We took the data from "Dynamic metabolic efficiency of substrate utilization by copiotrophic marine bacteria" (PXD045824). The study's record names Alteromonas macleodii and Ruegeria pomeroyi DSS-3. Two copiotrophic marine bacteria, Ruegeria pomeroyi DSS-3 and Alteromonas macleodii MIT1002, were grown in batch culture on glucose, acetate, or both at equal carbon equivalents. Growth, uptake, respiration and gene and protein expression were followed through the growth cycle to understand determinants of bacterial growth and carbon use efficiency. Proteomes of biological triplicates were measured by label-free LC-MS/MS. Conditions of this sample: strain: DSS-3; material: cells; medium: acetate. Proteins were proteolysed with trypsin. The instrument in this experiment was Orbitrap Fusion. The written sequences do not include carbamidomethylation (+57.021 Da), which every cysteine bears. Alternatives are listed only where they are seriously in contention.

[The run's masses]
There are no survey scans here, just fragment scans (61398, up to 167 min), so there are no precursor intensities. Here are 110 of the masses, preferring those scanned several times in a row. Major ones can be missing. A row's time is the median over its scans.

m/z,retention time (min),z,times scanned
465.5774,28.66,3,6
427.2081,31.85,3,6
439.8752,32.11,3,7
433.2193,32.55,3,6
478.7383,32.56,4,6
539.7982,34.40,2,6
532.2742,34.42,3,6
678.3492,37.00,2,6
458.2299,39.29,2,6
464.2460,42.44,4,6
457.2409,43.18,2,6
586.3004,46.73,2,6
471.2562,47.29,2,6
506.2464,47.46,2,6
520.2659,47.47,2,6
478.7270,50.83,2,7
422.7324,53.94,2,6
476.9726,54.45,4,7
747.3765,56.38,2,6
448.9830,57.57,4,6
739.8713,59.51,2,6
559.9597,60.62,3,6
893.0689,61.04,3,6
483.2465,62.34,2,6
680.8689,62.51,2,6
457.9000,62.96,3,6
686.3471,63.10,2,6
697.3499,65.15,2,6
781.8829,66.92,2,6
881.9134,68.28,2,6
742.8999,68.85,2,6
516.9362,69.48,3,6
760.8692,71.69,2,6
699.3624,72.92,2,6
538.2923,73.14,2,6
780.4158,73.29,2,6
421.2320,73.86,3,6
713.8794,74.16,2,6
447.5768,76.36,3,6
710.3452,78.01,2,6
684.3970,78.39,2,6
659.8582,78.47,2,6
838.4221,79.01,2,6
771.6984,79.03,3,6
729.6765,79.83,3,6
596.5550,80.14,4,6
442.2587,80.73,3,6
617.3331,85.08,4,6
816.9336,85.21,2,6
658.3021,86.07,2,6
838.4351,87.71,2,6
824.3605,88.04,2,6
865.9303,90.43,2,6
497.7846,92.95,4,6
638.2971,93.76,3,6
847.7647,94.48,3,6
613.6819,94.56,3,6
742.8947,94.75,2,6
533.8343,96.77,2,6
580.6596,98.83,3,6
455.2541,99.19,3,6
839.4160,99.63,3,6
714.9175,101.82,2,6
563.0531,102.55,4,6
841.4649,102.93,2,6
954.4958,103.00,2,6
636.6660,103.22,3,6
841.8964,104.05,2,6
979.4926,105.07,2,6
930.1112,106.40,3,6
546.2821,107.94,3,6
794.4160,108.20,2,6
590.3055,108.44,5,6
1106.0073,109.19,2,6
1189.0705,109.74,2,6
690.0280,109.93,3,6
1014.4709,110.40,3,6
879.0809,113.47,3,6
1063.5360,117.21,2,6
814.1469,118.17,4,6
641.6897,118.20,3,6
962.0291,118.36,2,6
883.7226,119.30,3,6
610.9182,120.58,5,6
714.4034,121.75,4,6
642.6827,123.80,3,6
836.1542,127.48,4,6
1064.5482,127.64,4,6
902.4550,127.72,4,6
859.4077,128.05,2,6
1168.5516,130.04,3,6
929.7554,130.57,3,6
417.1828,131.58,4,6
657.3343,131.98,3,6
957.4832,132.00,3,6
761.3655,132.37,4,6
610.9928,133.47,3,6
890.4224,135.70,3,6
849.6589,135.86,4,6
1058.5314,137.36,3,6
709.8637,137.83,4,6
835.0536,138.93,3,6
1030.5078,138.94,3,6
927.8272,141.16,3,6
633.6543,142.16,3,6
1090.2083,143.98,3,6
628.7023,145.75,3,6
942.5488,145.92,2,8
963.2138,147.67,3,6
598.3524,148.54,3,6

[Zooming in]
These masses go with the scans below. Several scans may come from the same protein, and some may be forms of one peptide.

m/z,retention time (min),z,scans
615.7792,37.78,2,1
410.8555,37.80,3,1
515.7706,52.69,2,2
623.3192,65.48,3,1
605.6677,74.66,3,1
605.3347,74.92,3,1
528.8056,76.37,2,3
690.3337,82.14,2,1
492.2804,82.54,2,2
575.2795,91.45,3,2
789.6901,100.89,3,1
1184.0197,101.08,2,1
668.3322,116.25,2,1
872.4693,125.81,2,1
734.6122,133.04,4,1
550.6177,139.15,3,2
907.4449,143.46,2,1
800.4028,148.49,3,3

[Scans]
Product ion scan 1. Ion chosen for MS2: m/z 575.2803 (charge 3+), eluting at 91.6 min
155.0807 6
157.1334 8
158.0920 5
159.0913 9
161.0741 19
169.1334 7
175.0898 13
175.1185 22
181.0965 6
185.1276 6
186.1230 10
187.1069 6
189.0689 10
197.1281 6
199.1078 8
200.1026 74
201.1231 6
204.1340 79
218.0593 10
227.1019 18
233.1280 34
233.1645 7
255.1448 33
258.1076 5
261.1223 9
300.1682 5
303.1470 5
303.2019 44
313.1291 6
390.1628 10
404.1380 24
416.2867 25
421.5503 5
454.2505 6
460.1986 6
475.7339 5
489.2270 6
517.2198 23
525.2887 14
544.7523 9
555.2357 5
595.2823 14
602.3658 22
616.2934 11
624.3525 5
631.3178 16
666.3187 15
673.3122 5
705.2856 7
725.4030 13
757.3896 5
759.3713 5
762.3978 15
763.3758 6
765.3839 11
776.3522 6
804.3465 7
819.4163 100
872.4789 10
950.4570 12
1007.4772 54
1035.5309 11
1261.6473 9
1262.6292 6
Fragment assignments: 175.12 (y1), 454.25 (y4), 525.29 (y5), 624.35 (y6), 725.40 (y7), 872.48 (y8), 1035.53 (y9), 631.32 (y11++), 158.09 (y1-NH3), 300.17 (y3-NH3), 175.09 (a2)
Possible sequences:
* AMPYPEYFTVAHAAR, probability 90%
Protein: Xanthine dehydrogenase family protein, large subunit (SPO3019, Q5LP33)
Probable co-eluting peptide: LAQEVSMPVVAGYAER [z=3] - 185.13 (b2), 595.28 (y5), 666.32 (y6), 759.37 (b7), 765.38 (y7)

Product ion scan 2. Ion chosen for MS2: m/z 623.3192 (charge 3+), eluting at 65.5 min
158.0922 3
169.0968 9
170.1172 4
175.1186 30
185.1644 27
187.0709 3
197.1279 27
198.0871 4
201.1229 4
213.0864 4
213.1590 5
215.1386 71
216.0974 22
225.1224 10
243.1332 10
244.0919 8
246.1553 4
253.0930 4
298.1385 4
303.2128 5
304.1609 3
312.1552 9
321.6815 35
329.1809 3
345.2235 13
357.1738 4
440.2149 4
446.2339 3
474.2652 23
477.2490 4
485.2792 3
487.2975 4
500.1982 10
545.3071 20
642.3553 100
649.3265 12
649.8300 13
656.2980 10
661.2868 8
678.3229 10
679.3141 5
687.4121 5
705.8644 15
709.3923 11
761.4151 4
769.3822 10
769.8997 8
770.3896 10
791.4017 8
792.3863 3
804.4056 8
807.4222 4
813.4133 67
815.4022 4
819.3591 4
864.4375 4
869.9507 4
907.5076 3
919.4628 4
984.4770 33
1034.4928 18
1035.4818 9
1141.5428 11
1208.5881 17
Fragment assignments: 175.12 (y1), 246.16 (y2), 345.22 (y3), 474.27 (y4), 545.31 (y5), 642.36 (y6), 321.68 (y6++), 1141.54 (y11), 649.33 (y12++), 705.86 (y13++), 769.90 (y14++), 813.41 (y15++), 869.95 (y16++), 243.13 (b2), 158.09 (y1-NH3), 804.41 (y15-H2O++), 225.12 (b2-H2O), 312.16 (b3-H2O), 440.21 (b4-H2O), 709.39 (b6-H2O), 1208.59 (b11-H2O), 215.14 (a2), 169.10 (PA internal), 187.07 (EG internal), 198.09 (SQ-H2O internal), 201.12 (IS internal), 213.09 (DP internal), 216.10 (SQ internal), 298.14 (PAE internal), 329.18 (ISQ internal), 485.28 (SQLR internal), 500.20 (PTEGD internal), 649.83 (y12++ 13C)
Possible sequences:
* EISQLRPTEGDPAEVAR, probability 99%
Protein: AB hydrolase-1 domain-containing protein (SPO0877, Q5LV25)
Probable co-eluting peptide: LVDGAISNGCLK [z=2] - 213.16 (b2), 477.25 (y4), 678.32 (y6), 791.40 (y7), 919.46 (y9), 1034.49 (y10)

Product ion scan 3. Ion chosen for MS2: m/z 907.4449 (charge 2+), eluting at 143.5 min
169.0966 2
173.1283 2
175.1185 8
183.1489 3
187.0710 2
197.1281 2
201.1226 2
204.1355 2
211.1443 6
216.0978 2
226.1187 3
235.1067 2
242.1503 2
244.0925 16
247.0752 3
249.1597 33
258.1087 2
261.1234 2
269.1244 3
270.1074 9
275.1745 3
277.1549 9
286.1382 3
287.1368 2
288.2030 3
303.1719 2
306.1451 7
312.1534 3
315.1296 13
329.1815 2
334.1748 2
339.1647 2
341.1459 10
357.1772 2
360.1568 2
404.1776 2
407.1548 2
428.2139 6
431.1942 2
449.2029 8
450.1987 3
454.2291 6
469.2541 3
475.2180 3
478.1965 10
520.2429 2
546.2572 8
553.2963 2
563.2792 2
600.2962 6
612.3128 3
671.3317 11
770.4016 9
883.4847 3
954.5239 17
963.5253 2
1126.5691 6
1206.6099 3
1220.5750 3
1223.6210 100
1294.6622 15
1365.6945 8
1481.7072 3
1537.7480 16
Fragment assignments: 175.12 (y1), 469.25 (y3), 600.30 (y4), 671.33 (y5), 770.40 (y6), 883.48 (y7), 954.52 (y8), 1126.57 (y10), 1223.62 (y11), 612.31 (y11++), 1294.66 (y12), 1365.69 (y13), 1537.75 (y15), 277.15 (b2), 334.17 (b3), 449.20 (b4), 520.24 (b5), 431.19 (b4-H2O), 249.16 (a2), 169.10 (AP internal), 187.07 (DA internal), 226.12 (APG internal), 244.09 (GDA internal), 258.11 (DAA internal), 270.11 (PGD internal), 286.14 (IGD internal), 315.13 (GDAA internal), 341.15 (APGD internal), 357.18 (IGDA internal), 454.23 (PGDAL internal), 553.30 (PGDALV internal)
Possible sequences:
* YIGDAAPGDALVAMFFR, probability 90%
Protein: Xanthine dehydrogenase family protein, large subunit (SPO3019, Q5LP33)

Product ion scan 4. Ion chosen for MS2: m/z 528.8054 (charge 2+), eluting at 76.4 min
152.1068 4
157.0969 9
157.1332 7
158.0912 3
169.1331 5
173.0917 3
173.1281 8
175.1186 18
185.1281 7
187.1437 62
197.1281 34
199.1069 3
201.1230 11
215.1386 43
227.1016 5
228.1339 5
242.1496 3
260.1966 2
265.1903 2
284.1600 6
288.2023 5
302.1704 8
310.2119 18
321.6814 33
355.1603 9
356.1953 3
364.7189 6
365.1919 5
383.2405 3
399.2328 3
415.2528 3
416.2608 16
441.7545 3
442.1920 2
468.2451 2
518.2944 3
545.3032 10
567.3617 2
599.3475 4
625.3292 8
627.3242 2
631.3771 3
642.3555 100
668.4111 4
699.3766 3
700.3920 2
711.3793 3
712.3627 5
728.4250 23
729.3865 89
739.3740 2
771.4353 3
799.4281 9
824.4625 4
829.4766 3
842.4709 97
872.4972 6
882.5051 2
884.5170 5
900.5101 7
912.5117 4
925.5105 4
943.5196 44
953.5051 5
Fragment assignments: 175.12 (y1), 288.20 (y2), 416.26 (y3), 545.30 (y4), 642.36 (y5), 321.68 (y5++), 729.39 (y6), 842.47 (y7), 943.52 (y8), 215.14 (b2), 415.25 (b4), 158.09 (y1-NH3), 399.23 (y3-NH3), 625.33 (y5-NH3), 711.38 (y6-H2O), 712.36 (y6-NH3), 356.20 (y6-H2O++), 824.46 (y7-H2O), 925.51 (y8-H2O), 197.13 (b2-H2O), 310.21 (b3-H2O), 187.14 (a2), 173.13 (LS-CO internal), 199.11 (PE-CO internal), 201.12 (LS internal), 227.10 (PE internal), 242.15 (QL internal), 284.16 (TLS-H2O internal), 302.17 (TLS internal), 355.16 (PEQ internal), 442.19 (SPEQ internal), 468.25 (PEQL internal)
Possible sequences:
* ITLSPEQLR, probability 99%
Protein: Phosphomannomutase (SPO0938, Q5LUW4)
Probable co-eluting peptide: GVATPLETIR [z=2] - 157.10 (b2), 228.13 (b3), 518.29 (y4), 631.38 (y5), 728.43 (y6), 829.48 (y7), 900.51 (y8)

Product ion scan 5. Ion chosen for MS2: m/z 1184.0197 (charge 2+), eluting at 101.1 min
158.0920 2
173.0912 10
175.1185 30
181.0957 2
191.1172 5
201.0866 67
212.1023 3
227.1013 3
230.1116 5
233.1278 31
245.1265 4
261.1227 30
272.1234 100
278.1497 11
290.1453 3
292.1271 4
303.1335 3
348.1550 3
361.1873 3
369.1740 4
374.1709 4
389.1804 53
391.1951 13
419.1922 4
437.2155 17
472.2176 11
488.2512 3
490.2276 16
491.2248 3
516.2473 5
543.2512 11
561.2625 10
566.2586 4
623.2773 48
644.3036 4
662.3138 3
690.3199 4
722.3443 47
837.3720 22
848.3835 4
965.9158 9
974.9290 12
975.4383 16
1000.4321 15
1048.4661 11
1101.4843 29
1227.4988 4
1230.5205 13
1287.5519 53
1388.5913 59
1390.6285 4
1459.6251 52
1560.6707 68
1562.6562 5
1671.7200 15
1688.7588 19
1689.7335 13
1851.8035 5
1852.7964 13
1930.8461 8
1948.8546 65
Fragment assignments: 175.12 (y1), 290.15 (y2), 437.22 (y3), 566.26 (y4), 623.28 (y5), 722.34 (y6), 837.37 (y7), 1000.43 (y8), 1101.48 (y9), 1230.52 (y10), 1287.55 (y11), 1388.59 (y12), 1459.63 (y13), 1560.67 (y14), 1851.80 (y16), 1948.85 (y17), 974.93 (y17++), 1048.47 (y18++), 201.09 (b2), 272.12 (b3), 419.19 (b4), 516.25 (b5), 1930.85 (b18), 158.09 (y1-NH3), 1671.72 (y15-NH3), 965.92 (y17-H2O++), 173.09 (a2), 391.20 (a4), 488.25 (a5), 212.10 (QT-H2O internal), 230.11 (QT internal), 233.13 (PY-CO internal), 245.13 (FP internal), 261.12 (PY internal), 292.13 (YQ internal), 348.16 (EAF internal), 389.18 (PYQ internal), 490.23 (PYQT internal), 561.26 (PYQTA internal), 662.31 (PYQTAT internal), 975.44 (y17++ 13C)
Possible sequences:
* AEAFPYQTATGETYDVGEFDR, probability 99%
Protein: Xanthine dehydrogenase family protein, large subunit (SPO3019, Q5LP33)

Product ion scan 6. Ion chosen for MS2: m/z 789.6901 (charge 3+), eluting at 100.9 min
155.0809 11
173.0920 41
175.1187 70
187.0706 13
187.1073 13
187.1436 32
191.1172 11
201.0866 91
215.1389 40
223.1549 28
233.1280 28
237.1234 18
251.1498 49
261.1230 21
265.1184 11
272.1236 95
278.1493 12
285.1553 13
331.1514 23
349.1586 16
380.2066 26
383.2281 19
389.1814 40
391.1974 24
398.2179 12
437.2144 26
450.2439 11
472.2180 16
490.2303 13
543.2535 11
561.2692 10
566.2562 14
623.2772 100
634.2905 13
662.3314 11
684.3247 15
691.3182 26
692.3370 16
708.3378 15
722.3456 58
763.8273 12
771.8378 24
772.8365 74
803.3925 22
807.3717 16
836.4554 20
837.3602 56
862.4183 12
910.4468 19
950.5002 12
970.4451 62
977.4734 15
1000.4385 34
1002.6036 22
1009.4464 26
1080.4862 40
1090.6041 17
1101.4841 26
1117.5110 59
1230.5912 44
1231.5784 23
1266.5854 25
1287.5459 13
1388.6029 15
The same neutral mass as scan 5, at another charge and at about the same time. Recurring here: scan 5's y3, y4, y5, y6, y8, y9, y11 and y12.
Fragment assignments: 175.12 (y1), 437.21 (y3), 566.26 (y4), 623.28 (y5), 722.35 (y6), 1000.44 (y8), 1101.48 (y9), 1287.55 (y11), 1388.60 (y12), 201.09 (b2), 272.12 (b3), 807.37 (b7), 771.84 (y14-H2O++), 173.09 (a2), 187.07 (GE internal), 233.13 (PY-CO internal), 237.12 (TY-CO internal), 261.12 (PY internal), 265.12 (TY internal), 389.18 (PYQ internal), 490.23 (PYQT internal), 561.27 (PYQTA internal)
Possible sequences:
* AEAFPYQTATGETYDVGEFDR, probability 90%
Protein: Xanthine dehydrogenase family protein, large subunit (SPO3019, Q5LP33)

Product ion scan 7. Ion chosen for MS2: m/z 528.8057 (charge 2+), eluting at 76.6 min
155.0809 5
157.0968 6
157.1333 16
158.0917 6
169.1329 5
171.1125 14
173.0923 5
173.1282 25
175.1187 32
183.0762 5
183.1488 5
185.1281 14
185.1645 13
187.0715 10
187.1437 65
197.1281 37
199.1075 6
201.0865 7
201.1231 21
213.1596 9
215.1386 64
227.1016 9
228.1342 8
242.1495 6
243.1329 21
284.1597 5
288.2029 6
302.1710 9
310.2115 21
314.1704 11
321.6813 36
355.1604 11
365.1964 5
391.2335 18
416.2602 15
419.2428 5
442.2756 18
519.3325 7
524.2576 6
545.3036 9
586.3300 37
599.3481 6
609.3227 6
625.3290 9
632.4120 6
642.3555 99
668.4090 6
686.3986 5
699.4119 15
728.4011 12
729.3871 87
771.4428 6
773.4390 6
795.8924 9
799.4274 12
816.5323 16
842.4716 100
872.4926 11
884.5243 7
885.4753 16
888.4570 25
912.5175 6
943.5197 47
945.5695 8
Same precursor as scan 4 and at about the same time. Recurring here: scan 4's y2, y3, y4, y5, y5++, y6, y7 and y8.
Fragment assignments: 175.12 (y1), 288.20 (y2), 416.26 (y3), 545.30 (y4), 642.36 (y5), 321.68 (y5++), 729.39 (y6), 365.20 (y6++), 842.47 (y7), 943.52 (y8), 215.14 (b2), 158.09 (y1-NH3), 625.33 (y5-NH3), 197.13 (b2-H2O), 310.21 (b3-H2O), 187.14 (a2), 173.13 (LS-CO internal), 199.11 (PE-CO internal), 201.12 (LS internal), 227.10 (PE internal), 242.15 (QL internal), 284.16 (TLS-H2O internal), 302.17 (TLS internal), 355.16 (PEQ internal)
Possible sequences:
* ITLSPEQLR, probability 99%
Protein: Phosphomannomutase (SPO0938, Q5LUW4)

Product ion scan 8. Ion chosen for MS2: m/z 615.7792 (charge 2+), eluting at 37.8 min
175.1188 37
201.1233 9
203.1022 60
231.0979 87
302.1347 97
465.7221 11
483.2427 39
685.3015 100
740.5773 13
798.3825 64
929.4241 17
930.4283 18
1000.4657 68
Fragment assignments: 175.12 (y1), 483.24 (y4), 685.30 (y6), 798.38 (y7), 929.42 (y8), 1000.47 (y9), 231.10 (b2), 302.13 (b3), 203.10 (a2), 201.12 (LS internal), 930.43 (y8 13C)
Possible sequences:
* TEAMLSDNHGR, probability 99%
Protein: Xanthine dehydrogenase family protein, large subunit (SPO3019, Q5LP33)

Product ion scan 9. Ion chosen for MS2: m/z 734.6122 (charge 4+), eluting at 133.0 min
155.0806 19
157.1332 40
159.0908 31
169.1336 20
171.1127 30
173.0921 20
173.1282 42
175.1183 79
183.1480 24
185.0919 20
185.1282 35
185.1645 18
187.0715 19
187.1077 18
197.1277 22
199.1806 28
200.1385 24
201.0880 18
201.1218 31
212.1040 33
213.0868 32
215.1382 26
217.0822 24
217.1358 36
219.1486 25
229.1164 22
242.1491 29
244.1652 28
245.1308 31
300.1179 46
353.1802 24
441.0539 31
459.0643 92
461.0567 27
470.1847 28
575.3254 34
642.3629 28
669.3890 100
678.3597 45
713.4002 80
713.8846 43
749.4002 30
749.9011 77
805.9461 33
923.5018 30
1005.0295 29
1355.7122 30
Fragment assignments: none made
Possible sequences: none found

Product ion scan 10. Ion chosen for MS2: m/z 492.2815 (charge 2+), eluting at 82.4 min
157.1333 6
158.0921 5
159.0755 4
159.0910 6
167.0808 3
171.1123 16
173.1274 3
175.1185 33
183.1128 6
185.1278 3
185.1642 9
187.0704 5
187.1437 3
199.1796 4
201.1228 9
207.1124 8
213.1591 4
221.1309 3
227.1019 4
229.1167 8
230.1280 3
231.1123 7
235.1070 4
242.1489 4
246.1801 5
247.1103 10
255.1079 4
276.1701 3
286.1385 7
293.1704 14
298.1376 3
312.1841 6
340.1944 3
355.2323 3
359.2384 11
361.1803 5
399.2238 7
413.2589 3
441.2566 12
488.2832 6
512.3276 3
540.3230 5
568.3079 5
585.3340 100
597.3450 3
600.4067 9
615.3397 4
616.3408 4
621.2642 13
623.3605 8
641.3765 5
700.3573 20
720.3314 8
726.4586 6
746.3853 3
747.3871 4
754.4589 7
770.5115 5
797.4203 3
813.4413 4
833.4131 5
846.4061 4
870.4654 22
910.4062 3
Fragment assignments: 175.12 (y1), 359.24 (y3), 488.28 (y4), 585.33 (y5), 293.17 (y5++), 700.36 (y6), 813.44 (y7), 870.47 (y8), 171.11 (b2), 399.22 (b4), 158.09 (y1-NH3), 568.31 (y5-NH3), 157.13 (AL-CO internal), 185.13 (AL internal), 201.12 (ID-CO internal), 227.10 (PE internal), 229.12 (ID internal), 286.14 (GID internal), 298.14 (PEA internal)
Possible sequences:
* LGIDPEALR, probability 99%
Protein: Xanthine dehydrogenase family protein, large subunit (SPO3019, Q5LP33)

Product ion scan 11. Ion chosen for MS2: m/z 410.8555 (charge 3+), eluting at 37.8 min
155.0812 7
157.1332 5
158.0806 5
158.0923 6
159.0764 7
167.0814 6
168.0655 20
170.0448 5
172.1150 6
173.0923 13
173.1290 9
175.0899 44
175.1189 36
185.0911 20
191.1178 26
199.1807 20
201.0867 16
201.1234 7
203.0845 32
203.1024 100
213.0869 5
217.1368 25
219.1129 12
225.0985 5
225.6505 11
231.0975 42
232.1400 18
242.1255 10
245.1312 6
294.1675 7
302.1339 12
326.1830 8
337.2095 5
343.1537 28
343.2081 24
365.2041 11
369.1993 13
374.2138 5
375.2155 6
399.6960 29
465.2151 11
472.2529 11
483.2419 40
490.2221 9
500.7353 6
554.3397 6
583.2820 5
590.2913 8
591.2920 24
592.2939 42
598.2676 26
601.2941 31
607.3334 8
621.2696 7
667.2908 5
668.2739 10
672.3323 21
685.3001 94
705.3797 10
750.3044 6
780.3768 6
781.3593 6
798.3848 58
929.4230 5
The same neutral mass as scan 8, in a different charge state and at about the same time. The peaks in common include scan 8's b2, b3, y1, y4, y6, y7 and y8.
Fragment assignments: 175.12 (y1), 232.14 (y2), 369.20 (y3), 483.24 (y4), 242.13 (y4++), 598.27 (y5), 685.30 (y6), 343.15 (y6++), 798.38 (y7), 399.70 (y7++), 929.42 (y8), 465.22 (y8++), 500.74 (y9++), 231.10 (b2), 302.13 (b3), 158.09 (y1-NH3), 667.29 (y6-H2O), 668.27 (y6-NH3), 780.38 (y7-H2O), 781.36 (y7-NH3), 213.09 (b2-H2O), 203.10 (a2), 173.09 (EA-CO internal), 173.13 (LS-CO internal), 175.09 (AM-CO internal), 201.09 (EA internal), 201.12 (LS internal), 203.08 (AM internal), 217.14 (ML-CO internal), 245.13 (ML internal)
Possible sequences:
* TEAMLSDNHGR, probability 99%
Protein: Xanthine dehydrogenase family protein, large subunit (SPO3019, Q5LP33)
Probable co-eluting peptide: RHAIEMAEDR [z=3] - 294.17 (b2), 365.20 (b3), 490.22 (y4), 607.33 (b5), 621.27 (y5), 750.30 (y6)

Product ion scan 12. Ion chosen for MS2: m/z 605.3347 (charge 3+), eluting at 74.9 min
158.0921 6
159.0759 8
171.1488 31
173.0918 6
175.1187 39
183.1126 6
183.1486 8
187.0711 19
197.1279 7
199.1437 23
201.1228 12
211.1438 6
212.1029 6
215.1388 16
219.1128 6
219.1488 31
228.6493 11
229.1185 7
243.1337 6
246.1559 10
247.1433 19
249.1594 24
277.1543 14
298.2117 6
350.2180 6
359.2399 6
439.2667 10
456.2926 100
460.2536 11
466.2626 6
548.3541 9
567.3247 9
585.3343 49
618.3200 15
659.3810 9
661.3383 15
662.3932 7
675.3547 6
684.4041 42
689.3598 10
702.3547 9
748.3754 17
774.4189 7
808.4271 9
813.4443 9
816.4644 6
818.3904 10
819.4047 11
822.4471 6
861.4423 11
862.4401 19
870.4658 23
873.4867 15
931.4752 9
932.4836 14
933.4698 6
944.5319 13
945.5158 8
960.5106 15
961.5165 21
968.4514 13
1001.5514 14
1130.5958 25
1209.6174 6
Fragment assignments: 175.12 (y1), 246.16 (y2), 359.24 (y3), 456.29 (y4), 228.65 (y4++), 585.33 (y5), 684.40 (y6), 813.44 (y7), 870.47 (y8), 1209.62 (y13), 702.35 (y15++), 808.43 (y17++), 199.14 (b2), 298.21 (b3), 548.35 (b5), 662.39 (b7), 816.46 (b9), 873.49 (b10), 944.53 (b11), 1001.55 (b12), 1130.60 (b13), 158.09 (y1-NH3), 439.27 (y4-NH3), 567.32 (y5-H2O), 171.15 (a2), 159.08 (GE-CO internal), 183.15 (PL-CO internal), 187.07 (GE internal), 201.12 (EV-CO internal), 211.14 (PL internal), 212.10 (GGP internal), 229.12 (EV internal), 350.22 (VLH internal)
Possible sequences:
* VVVLHGGPGGAGEVEPLAR, probability 99%
Protein: AB hydrolase-1 domain-containing protein (SPO0877, Q5LV25)

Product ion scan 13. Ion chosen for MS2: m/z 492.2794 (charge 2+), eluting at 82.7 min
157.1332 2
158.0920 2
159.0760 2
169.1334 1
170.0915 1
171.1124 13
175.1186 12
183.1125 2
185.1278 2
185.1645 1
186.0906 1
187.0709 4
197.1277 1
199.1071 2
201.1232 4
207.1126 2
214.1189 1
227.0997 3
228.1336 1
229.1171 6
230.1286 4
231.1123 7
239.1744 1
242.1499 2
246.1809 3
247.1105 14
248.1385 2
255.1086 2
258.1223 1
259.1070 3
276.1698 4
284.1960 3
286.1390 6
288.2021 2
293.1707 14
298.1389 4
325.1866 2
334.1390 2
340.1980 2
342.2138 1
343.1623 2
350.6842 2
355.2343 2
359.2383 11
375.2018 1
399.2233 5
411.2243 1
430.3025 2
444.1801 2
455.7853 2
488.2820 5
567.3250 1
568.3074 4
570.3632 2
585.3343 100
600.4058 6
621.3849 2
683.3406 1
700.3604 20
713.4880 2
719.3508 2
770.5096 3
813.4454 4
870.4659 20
The same precursor as scan 10 and at about the same time. The peaks in common include scan 10's y1, y3, y4, y5, y5++, y6, y7 and y8.
Fragment assignments: 175.12 (y1), 288.20 (y2), 359.24 (y3), 488.28 (y4), 585.33 (y5), 293.17 (y5++), 700.36 (y6), 350.68 (y6++), 813.45 (y7), 870.47 (y8), 171.11 (b2), 284.20 (b3), 399.22 (b4), 158.09 (y1-NH3), 342.21 (y3-NH3), 567.33 (y5-H2O), 568.31 (y5-NH3), 683.34 (y6-NH3), 157.13 (AL-CO internal), 185.13 (AL internal), 201.12 (ID-CO internal), 229.12 (ID internal), 286.14 (GID internal), 298.14 (PEA internal), 411.22 (PEAL internal)
Possible sequences:
* LGIDPEALR, probability 99%
Protein: Xanthine dehydrogenase family protein, large subunit (SPO3019, Q5LP33)

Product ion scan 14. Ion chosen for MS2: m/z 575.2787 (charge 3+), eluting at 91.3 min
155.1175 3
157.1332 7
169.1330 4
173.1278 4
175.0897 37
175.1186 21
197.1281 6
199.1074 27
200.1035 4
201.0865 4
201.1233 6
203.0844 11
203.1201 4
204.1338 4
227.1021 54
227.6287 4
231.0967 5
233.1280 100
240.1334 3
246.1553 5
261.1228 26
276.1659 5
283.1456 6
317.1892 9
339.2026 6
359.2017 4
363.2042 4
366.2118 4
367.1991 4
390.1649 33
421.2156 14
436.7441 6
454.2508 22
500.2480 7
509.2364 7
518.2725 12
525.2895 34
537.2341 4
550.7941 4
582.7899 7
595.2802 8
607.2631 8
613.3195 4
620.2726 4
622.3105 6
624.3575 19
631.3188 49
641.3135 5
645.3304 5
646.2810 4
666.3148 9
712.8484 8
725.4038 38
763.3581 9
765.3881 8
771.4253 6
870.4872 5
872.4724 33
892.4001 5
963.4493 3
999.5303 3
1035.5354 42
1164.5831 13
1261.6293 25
The same precursor as scan 1 and at about the same time. The peaks in common include that scan's y1, y4, y5, y6, y7, y8, y9 and y11++.
Fragment assignments: 175.12 (y1), 246.16 (y2), 317.19 (y3), 454.25 (y4), 227.63 (y4++), 525.29 (y5), 624.36 (y6), 725.40 (y7), 363.20 (y7++), 872.47 (y8), 436.74 (y8++), 1035.54 (y9), 518.27 (y9++), 1164.58 (y10), 582.79 (y10++), 1261.63 (y11), 631.32 (y11++), 712.85 (y12++), 203.08 (b2), 622.31 (y11-H2O++), 175.09 (a2), 173.13 (TV-CO internal), 199.11 (PE-CO internal), 201.12 (TV internal), 227.10 (PE internal), 233.13 (PY-CO internal), 261.12 (PY internal), 390.16 (YPE internal), 537.23 (PEYF internal)
Possible sequences:
* AMPYPEYFTVAHAAR, probability 99%
Protein: Xanthine dehydrogenase family protein, large subunit (SPO3019, Q5LP33)

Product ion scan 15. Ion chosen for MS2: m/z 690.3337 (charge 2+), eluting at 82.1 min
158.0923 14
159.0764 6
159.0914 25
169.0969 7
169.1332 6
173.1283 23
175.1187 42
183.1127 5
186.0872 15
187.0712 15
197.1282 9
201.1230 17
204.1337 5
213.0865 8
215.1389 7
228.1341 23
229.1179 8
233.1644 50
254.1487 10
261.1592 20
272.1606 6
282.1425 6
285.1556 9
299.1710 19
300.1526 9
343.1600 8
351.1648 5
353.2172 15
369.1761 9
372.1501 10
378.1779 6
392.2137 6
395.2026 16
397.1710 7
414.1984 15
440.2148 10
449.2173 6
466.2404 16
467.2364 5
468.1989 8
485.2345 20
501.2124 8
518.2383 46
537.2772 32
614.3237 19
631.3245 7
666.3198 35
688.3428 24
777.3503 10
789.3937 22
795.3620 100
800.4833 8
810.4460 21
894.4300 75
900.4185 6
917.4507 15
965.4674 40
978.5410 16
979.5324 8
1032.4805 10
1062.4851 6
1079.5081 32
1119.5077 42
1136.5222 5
Fragment assignments: 175.12 (y1), 518.24 (y4), 631.32 (y5), 688.34 (y6), 789.39 (y7), 395.20 (y7++), 917.45 (y8), 1032.48 (y9), 1119.51 (y10), 261.16 (b2), 158.09 (y1-NH3), 501.21 (y4-NH3), 900.42 (y8-NH3), 233.16 (a2), 254.15 (TGL-H2O internal), 272.16 (TGL internal)
Possible sequences:
* FLSDQTGLPMDR, probability 99%
Protein: Xanthine dehydrogenase family protein, large subunit (SPO3019, Q5LP33)
Probable co-eluting peptide: ADLNAVEEAAGYR [z=2] - 187.07 (b2), 300.15 (b3), 414.20 (b4), 466.24 (y4), 485.23 (b5), 537.28 (y5), 666.32 (y6), 795.36 (y7), 894.43 (y8), 965.47 (y9), 1079.51 (y10)

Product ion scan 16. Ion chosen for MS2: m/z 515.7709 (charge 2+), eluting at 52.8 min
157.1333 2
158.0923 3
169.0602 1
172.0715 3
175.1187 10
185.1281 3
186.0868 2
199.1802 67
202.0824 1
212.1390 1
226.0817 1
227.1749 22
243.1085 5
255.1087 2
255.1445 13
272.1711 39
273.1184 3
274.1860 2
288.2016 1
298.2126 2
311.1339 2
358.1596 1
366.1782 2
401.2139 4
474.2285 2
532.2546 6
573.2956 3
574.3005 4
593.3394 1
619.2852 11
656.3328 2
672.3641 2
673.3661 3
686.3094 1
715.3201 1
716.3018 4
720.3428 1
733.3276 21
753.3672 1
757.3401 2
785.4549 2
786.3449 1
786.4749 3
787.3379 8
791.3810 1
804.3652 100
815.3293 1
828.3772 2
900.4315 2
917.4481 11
Fragment assignments: 175.12 (y1), 272.17 (y2), 401.21 (y3), 532.25 (y4), 619.29 (y5), 733.33 (y6), 804.37 (y7), 917.45 (y8), 227.17 (b2), 298.21 (b3), 158.09 (y1-NH3), 255.14 (y2-NH3), 715.32 (y6-H2O), 716.30 (y6-NH3), 358.16 (y6-H2O++), 787.34 (y7-NH3), 199.18 (a2), 157.13 (IA-CO internal), 185.13 (IA internal), 186.09 (AN internal), 202.08 (NS internal), 255.11 (ANS-H2O internal), 273.12 (ANS internal)
Possible sequences:
* IIANSMEPR, probability 99%
Protein: Xanthine dehydrogenase family protein, large subunit (SPO3019, Q5LP33)
Probable co-eluting peptide: NGALVVSPDR [z=2] - 172.07 (b2), 243.11 (b3), 474.23 (y4), 573.30 (y5), 672.36 (y6), 785.45 (y7)

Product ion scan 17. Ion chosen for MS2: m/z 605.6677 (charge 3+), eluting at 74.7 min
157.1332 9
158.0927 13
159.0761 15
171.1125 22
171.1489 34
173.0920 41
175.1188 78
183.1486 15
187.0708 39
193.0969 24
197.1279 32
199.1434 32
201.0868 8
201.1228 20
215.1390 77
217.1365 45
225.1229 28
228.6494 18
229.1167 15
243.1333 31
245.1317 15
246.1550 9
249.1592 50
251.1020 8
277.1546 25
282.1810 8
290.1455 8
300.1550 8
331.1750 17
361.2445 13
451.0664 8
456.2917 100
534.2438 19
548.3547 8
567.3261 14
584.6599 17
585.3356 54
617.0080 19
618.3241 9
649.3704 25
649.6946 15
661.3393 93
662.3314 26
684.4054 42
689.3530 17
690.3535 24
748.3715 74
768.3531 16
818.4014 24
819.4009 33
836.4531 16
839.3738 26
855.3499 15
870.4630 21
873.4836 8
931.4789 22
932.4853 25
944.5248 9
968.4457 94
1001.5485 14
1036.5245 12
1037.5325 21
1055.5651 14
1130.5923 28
Fragment assignments: 175.12 (y1), 246.16 (y2), 456.29 (y4), 228.65 (y4++), 585.34 (y5), 684.41 (y6), 870.46 (y8), 199.14 (b2), 548.35 (b5), 873.48 (b10), 944.52 (b11), 1001.55 (b12), 1130.59 (b13), 158.09 (y1-NH3), 567.33 (y5-H2O), 1037.53 (y11-H2O), 171.15 (a2), 282.18 (PLA internal)
Possible sequences:
* VVVLHGGPGGAGEVEPLAR isolated at M+1, probability 99%
Protein: AB hydrolase-1 domain-containing protein (SPO0877, Q5LV25)

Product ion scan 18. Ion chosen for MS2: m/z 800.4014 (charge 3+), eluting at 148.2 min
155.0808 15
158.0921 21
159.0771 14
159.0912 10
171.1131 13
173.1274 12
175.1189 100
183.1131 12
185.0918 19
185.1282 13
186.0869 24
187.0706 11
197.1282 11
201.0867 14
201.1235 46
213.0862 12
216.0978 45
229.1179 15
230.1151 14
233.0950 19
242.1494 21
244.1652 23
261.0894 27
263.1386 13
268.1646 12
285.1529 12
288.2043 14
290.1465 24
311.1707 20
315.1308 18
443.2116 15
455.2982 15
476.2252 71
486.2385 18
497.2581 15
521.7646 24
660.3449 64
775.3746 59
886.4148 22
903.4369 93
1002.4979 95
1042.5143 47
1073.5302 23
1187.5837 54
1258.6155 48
Fragment assignments: 175.12 (y1), 290.15 (y2), 476.23 (y3), 660.34 (y5), 775.37 (y6), 903.44 (y7), 1002.50 (y8), 1073.53 (y9), 1187.58 (y10), 1258.62 (y11), 1042.51 (b13), 158.09 (y1-NH3), 886.41 (y7-NH3), 443.21 (y7-H2O++), 159.08 (GT internal), 171.11 (AV internal), 173.13 (TV-CO internal), 183.11 (TV-H2O internal), 185.13 (AL internal), 186.09 (AN internal), 187.07 (GE internal), 201.09 (EA internal), 201.12 (TV internal), 230.12 (AGT internal), 242.15 (GAL internal), 315.13 (QDA internal), 486.24 (DAIW internal), 159.09 (immonium W)
Possible sequences:
* GSGEAGTVGALAAVANAVQDAIWDR, probability 90%
Protein: Xanthine dehydrogenase family protein, large subunit (SPO3019, Q5LP33)

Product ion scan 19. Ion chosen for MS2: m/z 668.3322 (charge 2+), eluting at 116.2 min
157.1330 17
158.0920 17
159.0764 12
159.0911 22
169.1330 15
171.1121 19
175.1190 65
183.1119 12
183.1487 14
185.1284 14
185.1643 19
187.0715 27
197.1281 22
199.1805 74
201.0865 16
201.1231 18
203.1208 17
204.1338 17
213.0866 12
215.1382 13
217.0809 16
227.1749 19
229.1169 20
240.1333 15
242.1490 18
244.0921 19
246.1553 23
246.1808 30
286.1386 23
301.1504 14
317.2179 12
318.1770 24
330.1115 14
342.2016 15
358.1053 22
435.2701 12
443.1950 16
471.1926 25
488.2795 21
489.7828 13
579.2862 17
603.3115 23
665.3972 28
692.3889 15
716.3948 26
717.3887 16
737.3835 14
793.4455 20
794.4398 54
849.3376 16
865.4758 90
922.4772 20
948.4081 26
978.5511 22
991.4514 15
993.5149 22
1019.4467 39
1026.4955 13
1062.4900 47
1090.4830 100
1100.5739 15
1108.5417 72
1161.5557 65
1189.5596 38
Fragment assignments: none made
Possible sequences: no confident match

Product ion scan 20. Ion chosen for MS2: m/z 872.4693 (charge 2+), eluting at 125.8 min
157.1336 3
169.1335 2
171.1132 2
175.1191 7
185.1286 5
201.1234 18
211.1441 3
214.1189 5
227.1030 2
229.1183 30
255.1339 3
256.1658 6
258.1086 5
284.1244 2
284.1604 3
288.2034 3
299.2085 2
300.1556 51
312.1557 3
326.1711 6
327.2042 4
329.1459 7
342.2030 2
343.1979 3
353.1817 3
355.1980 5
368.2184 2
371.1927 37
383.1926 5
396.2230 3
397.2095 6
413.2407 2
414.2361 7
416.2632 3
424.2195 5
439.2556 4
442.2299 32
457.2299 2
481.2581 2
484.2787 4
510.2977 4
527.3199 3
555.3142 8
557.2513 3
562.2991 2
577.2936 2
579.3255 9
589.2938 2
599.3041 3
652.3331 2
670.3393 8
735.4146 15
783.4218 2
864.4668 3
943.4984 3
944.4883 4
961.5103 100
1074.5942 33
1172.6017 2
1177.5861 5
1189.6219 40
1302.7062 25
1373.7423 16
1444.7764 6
Fragment assignments: 175.12 (y1), 288.20 (y2), 416.26 (y3), 579.33 (y4), 735.41 (y6), 961.51 (y8), 481.26 (y8++), 1074.59 (y9), 1189.62 (y10), 1302.71 (y11), 1373.74 (y12), 1444.78 (y13), 229.12 (b2), 300.16 (b3), 371.19 (b4), 442.23 (b5), 555.31 (b6), 670.34 (b7), 783.42 (b8), 562.30 (y4-NH3), 943.50 (y8-H2O), 944.49 (y8-NH3), 1172.60 (y10-NH3), 353.18 (b4-H2O), 424.22 (b5-H2O), 652.33 (b7-H2O), 201.12 (a2), 343.20 (a4), 414.24 (a5), 527.32 (a6), 157.13 (LA-CO internal), 185.13 (LA internal), 211.14 (LP internal), 214.12 (AAA internal), 227.10 (PE internal), 256.17 (LAA internal), 284.12 (PEG internal), 326.17 (DLP internal), 327.20 (LAAA internal), 342.20 (LDL internal), 383.19 (PEGV internal), 397.21 (LPEG internal), 413.24 (ALDL internal), 439.26 (LDLP internal)
Possible sequences:
* DLAAALDLPEGVYQLR, probability 99%
Protein: Phosphomannomutase (SPO0938, Q5LUW4)

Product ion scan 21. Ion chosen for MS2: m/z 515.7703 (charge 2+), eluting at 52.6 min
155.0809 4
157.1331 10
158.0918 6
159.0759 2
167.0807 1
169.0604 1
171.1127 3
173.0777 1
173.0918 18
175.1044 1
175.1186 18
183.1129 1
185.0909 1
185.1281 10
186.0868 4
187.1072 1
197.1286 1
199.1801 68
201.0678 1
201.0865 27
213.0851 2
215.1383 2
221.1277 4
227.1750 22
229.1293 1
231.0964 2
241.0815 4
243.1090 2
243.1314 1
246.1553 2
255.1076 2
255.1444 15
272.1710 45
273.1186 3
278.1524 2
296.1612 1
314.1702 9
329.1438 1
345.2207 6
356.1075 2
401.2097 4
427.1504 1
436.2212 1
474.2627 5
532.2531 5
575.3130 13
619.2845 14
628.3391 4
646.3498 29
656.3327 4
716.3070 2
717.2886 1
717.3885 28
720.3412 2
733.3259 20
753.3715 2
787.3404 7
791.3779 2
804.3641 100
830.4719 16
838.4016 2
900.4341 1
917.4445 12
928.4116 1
The same precursor as scan 16 and at about the same time. Recurring here: scan 16's y1, y2, y3, y4, y5, y6, y7 and y8.
Fragment assignments: 175.12 (y1), 272.17 (y2), 401.21 (y3), 532.25 (y4), 619.28 (y5), 733.33 (y6), 804.36 (y7), 917.44 (y8), 227.18 (b2), 158.09 (y1-NH3), 255.14 (y2-NH3), 716.31 (y6-NH3), 787.34 (y7-NH3), 199.18 (a2), 157.13 (IA-CO internal), 185.13 (IA internal), 186.09 (AN internal), 255.11 (ANS-H2O internal), 273.12 (ANS internal)
Possible sequences:
* IIANSMEPR, probability 99%
Protein: Xanthine dehydrogenase family protein, large subunit (SPO3019, Q5LP33)
Probable co-eluting peptide: AELAATEVAR [z=2] - 201.09 (b2), 246.16 (y2), 314.17 (b3), 345.22 (y3), 474.26 (y4), 575.31 (y5), 646.35 (y6), 717.39 (y7), 830.47 (y8)

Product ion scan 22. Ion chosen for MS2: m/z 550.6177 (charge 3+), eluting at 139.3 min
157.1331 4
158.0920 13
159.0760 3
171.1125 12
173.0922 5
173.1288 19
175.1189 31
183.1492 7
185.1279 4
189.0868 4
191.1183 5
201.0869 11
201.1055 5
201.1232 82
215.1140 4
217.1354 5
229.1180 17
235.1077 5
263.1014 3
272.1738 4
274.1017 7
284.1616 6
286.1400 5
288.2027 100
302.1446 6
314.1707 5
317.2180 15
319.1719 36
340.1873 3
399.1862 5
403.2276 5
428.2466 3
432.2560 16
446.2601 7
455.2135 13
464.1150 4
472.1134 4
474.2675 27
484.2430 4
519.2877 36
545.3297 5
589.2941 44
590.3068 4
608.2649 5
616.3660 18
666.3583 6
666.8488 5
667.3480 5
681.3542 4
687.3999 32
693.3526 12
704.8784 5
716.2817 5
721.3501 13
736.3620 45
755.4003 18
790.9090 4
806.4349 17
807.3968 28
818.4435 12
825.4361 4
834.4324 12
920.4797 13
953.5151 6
Fragment assignments: 175.12 (y1), 288.20 (y2), 403.23 (y3), 474.27 (y4), 589.29 (y5), 736.36 (y6), 807.40 (y7), 920.48 (y8), 229.12 (b2), 158.09 (y1-NH3), 399.19 (b4-H2O), 825.44 (b8-H2O), 201.12 (a2), 157.13 (LA-CO internal), 173.09 (AE-CO internal), 185.13 (LA internal), 189.09 (TS internal), 201.09 (AE internal), 235.11 (FD-CO internal), 263.10 (FD internal), 314.17 (LAE internal)
Possible sequences:
* DLTSLAELAFDADLR, probability 99%
Protein: Xanthine dehydrogenase family protein, large subunit (SPO3019, Q5LP33)

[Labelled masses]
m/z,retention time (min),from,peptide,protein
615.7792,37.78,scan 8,TEAMLSDNHGR,"Xanthine dehydrogenase family protein, large subunit (Q5LP33)"
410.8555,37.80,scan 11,TEAMLSDNHGR,"Xanthine dehydrogenase family protein, large subunit (Q5LP33)"
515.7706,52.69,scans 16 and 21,IIANSMEPR,"Xanthine dehydrogenase family protein, large subunit (Q5LP33)"
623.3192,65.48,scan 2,EISQLRPTEGDPAEVAR,AB hydrolase-1 domain-containing protein (Q5LV25)
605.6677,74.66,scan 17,VVVLHGGPGGAGEVEPLAR isolated at M+1,AB hydrolase-1 domain-containing protein (Q5LV25)
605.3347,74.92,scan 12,VVVLHGGPGGAGEVEPLAR,AB hydrolase-1 domain-containing protein (Q5LV25)
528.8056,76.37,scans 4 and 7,ITLSPEQLR,Phosphomannomutase (Q5LUW4)
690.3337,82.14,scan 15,FLSDQTGLPMDR,"Xanthine dehydrogenase family protein, large subunit (Q5LP33)"
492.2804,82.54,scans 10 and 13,LGIDPEALR,"Xanthine dehydrogenase family protein, large subunit (Q5LP33)"
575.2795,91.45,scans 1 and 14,AMPYPEYFTVAHAAR,"Xanthine dehydrogenase family protein, large subunit (Q5LP33)"
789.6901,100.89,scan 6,AEAFPYQTATGETYDVGEFDR,"Xanthine dehydrogenase family protein, large subunit (Q5LP33)"
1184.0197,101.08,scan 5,AEAFPYQTATGETYDVGEFDR,"Xanthine dehydrogenase family protein, large subunit (Q5LP33)"
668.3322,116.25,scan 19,unassigned,-
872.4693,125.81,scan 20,DLAAALDLPEGVYQLR,Phosphomannomutase (Q5LUW4)
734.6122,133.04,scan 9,unassigned,-
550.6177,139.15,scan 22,DLTSLAELAFDADLR,"Xanthine dehydrogenase family protein, large subunit (Q5LP33)"
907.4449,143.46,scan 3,YIGDAAPGDALVAMFFR,"Xanthine dehydrogenase family protein, large subunit (Q5LP33)"
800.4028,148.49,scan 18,GSGEAGTVGALAAVANAVQDAIWDR,"Xanthine dehydrogenase family protein, large subunit (Q5LP33)"

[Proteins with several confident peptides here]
- Scans 1, 3, 5, 6, 8, 10, 11, 13, 14, 15, 16, 18, 21 and 22: 9 peptides of Xanthine dehydrogenase family protein, large subunit (SPO3019, Q5LP33). These scans cover residues 25-41, 192-200, 231-239, 253-267, 280-305, 401-421, 496-507 and 713-737 of its 763 residues.
- Scans 2, 12 and 17: 2 peptides of AB hydrolase-1 domain-containing protein (SPO0877, Q5LV25). These scans cover residues 15-33 and 128-144 of its 256 residues.
- Scans 4, 7 and 20: 2 peptides of Phosphomannomutase (SPO0938, Q5LUW4). These scans cover residues 61-85 of its 89 residues.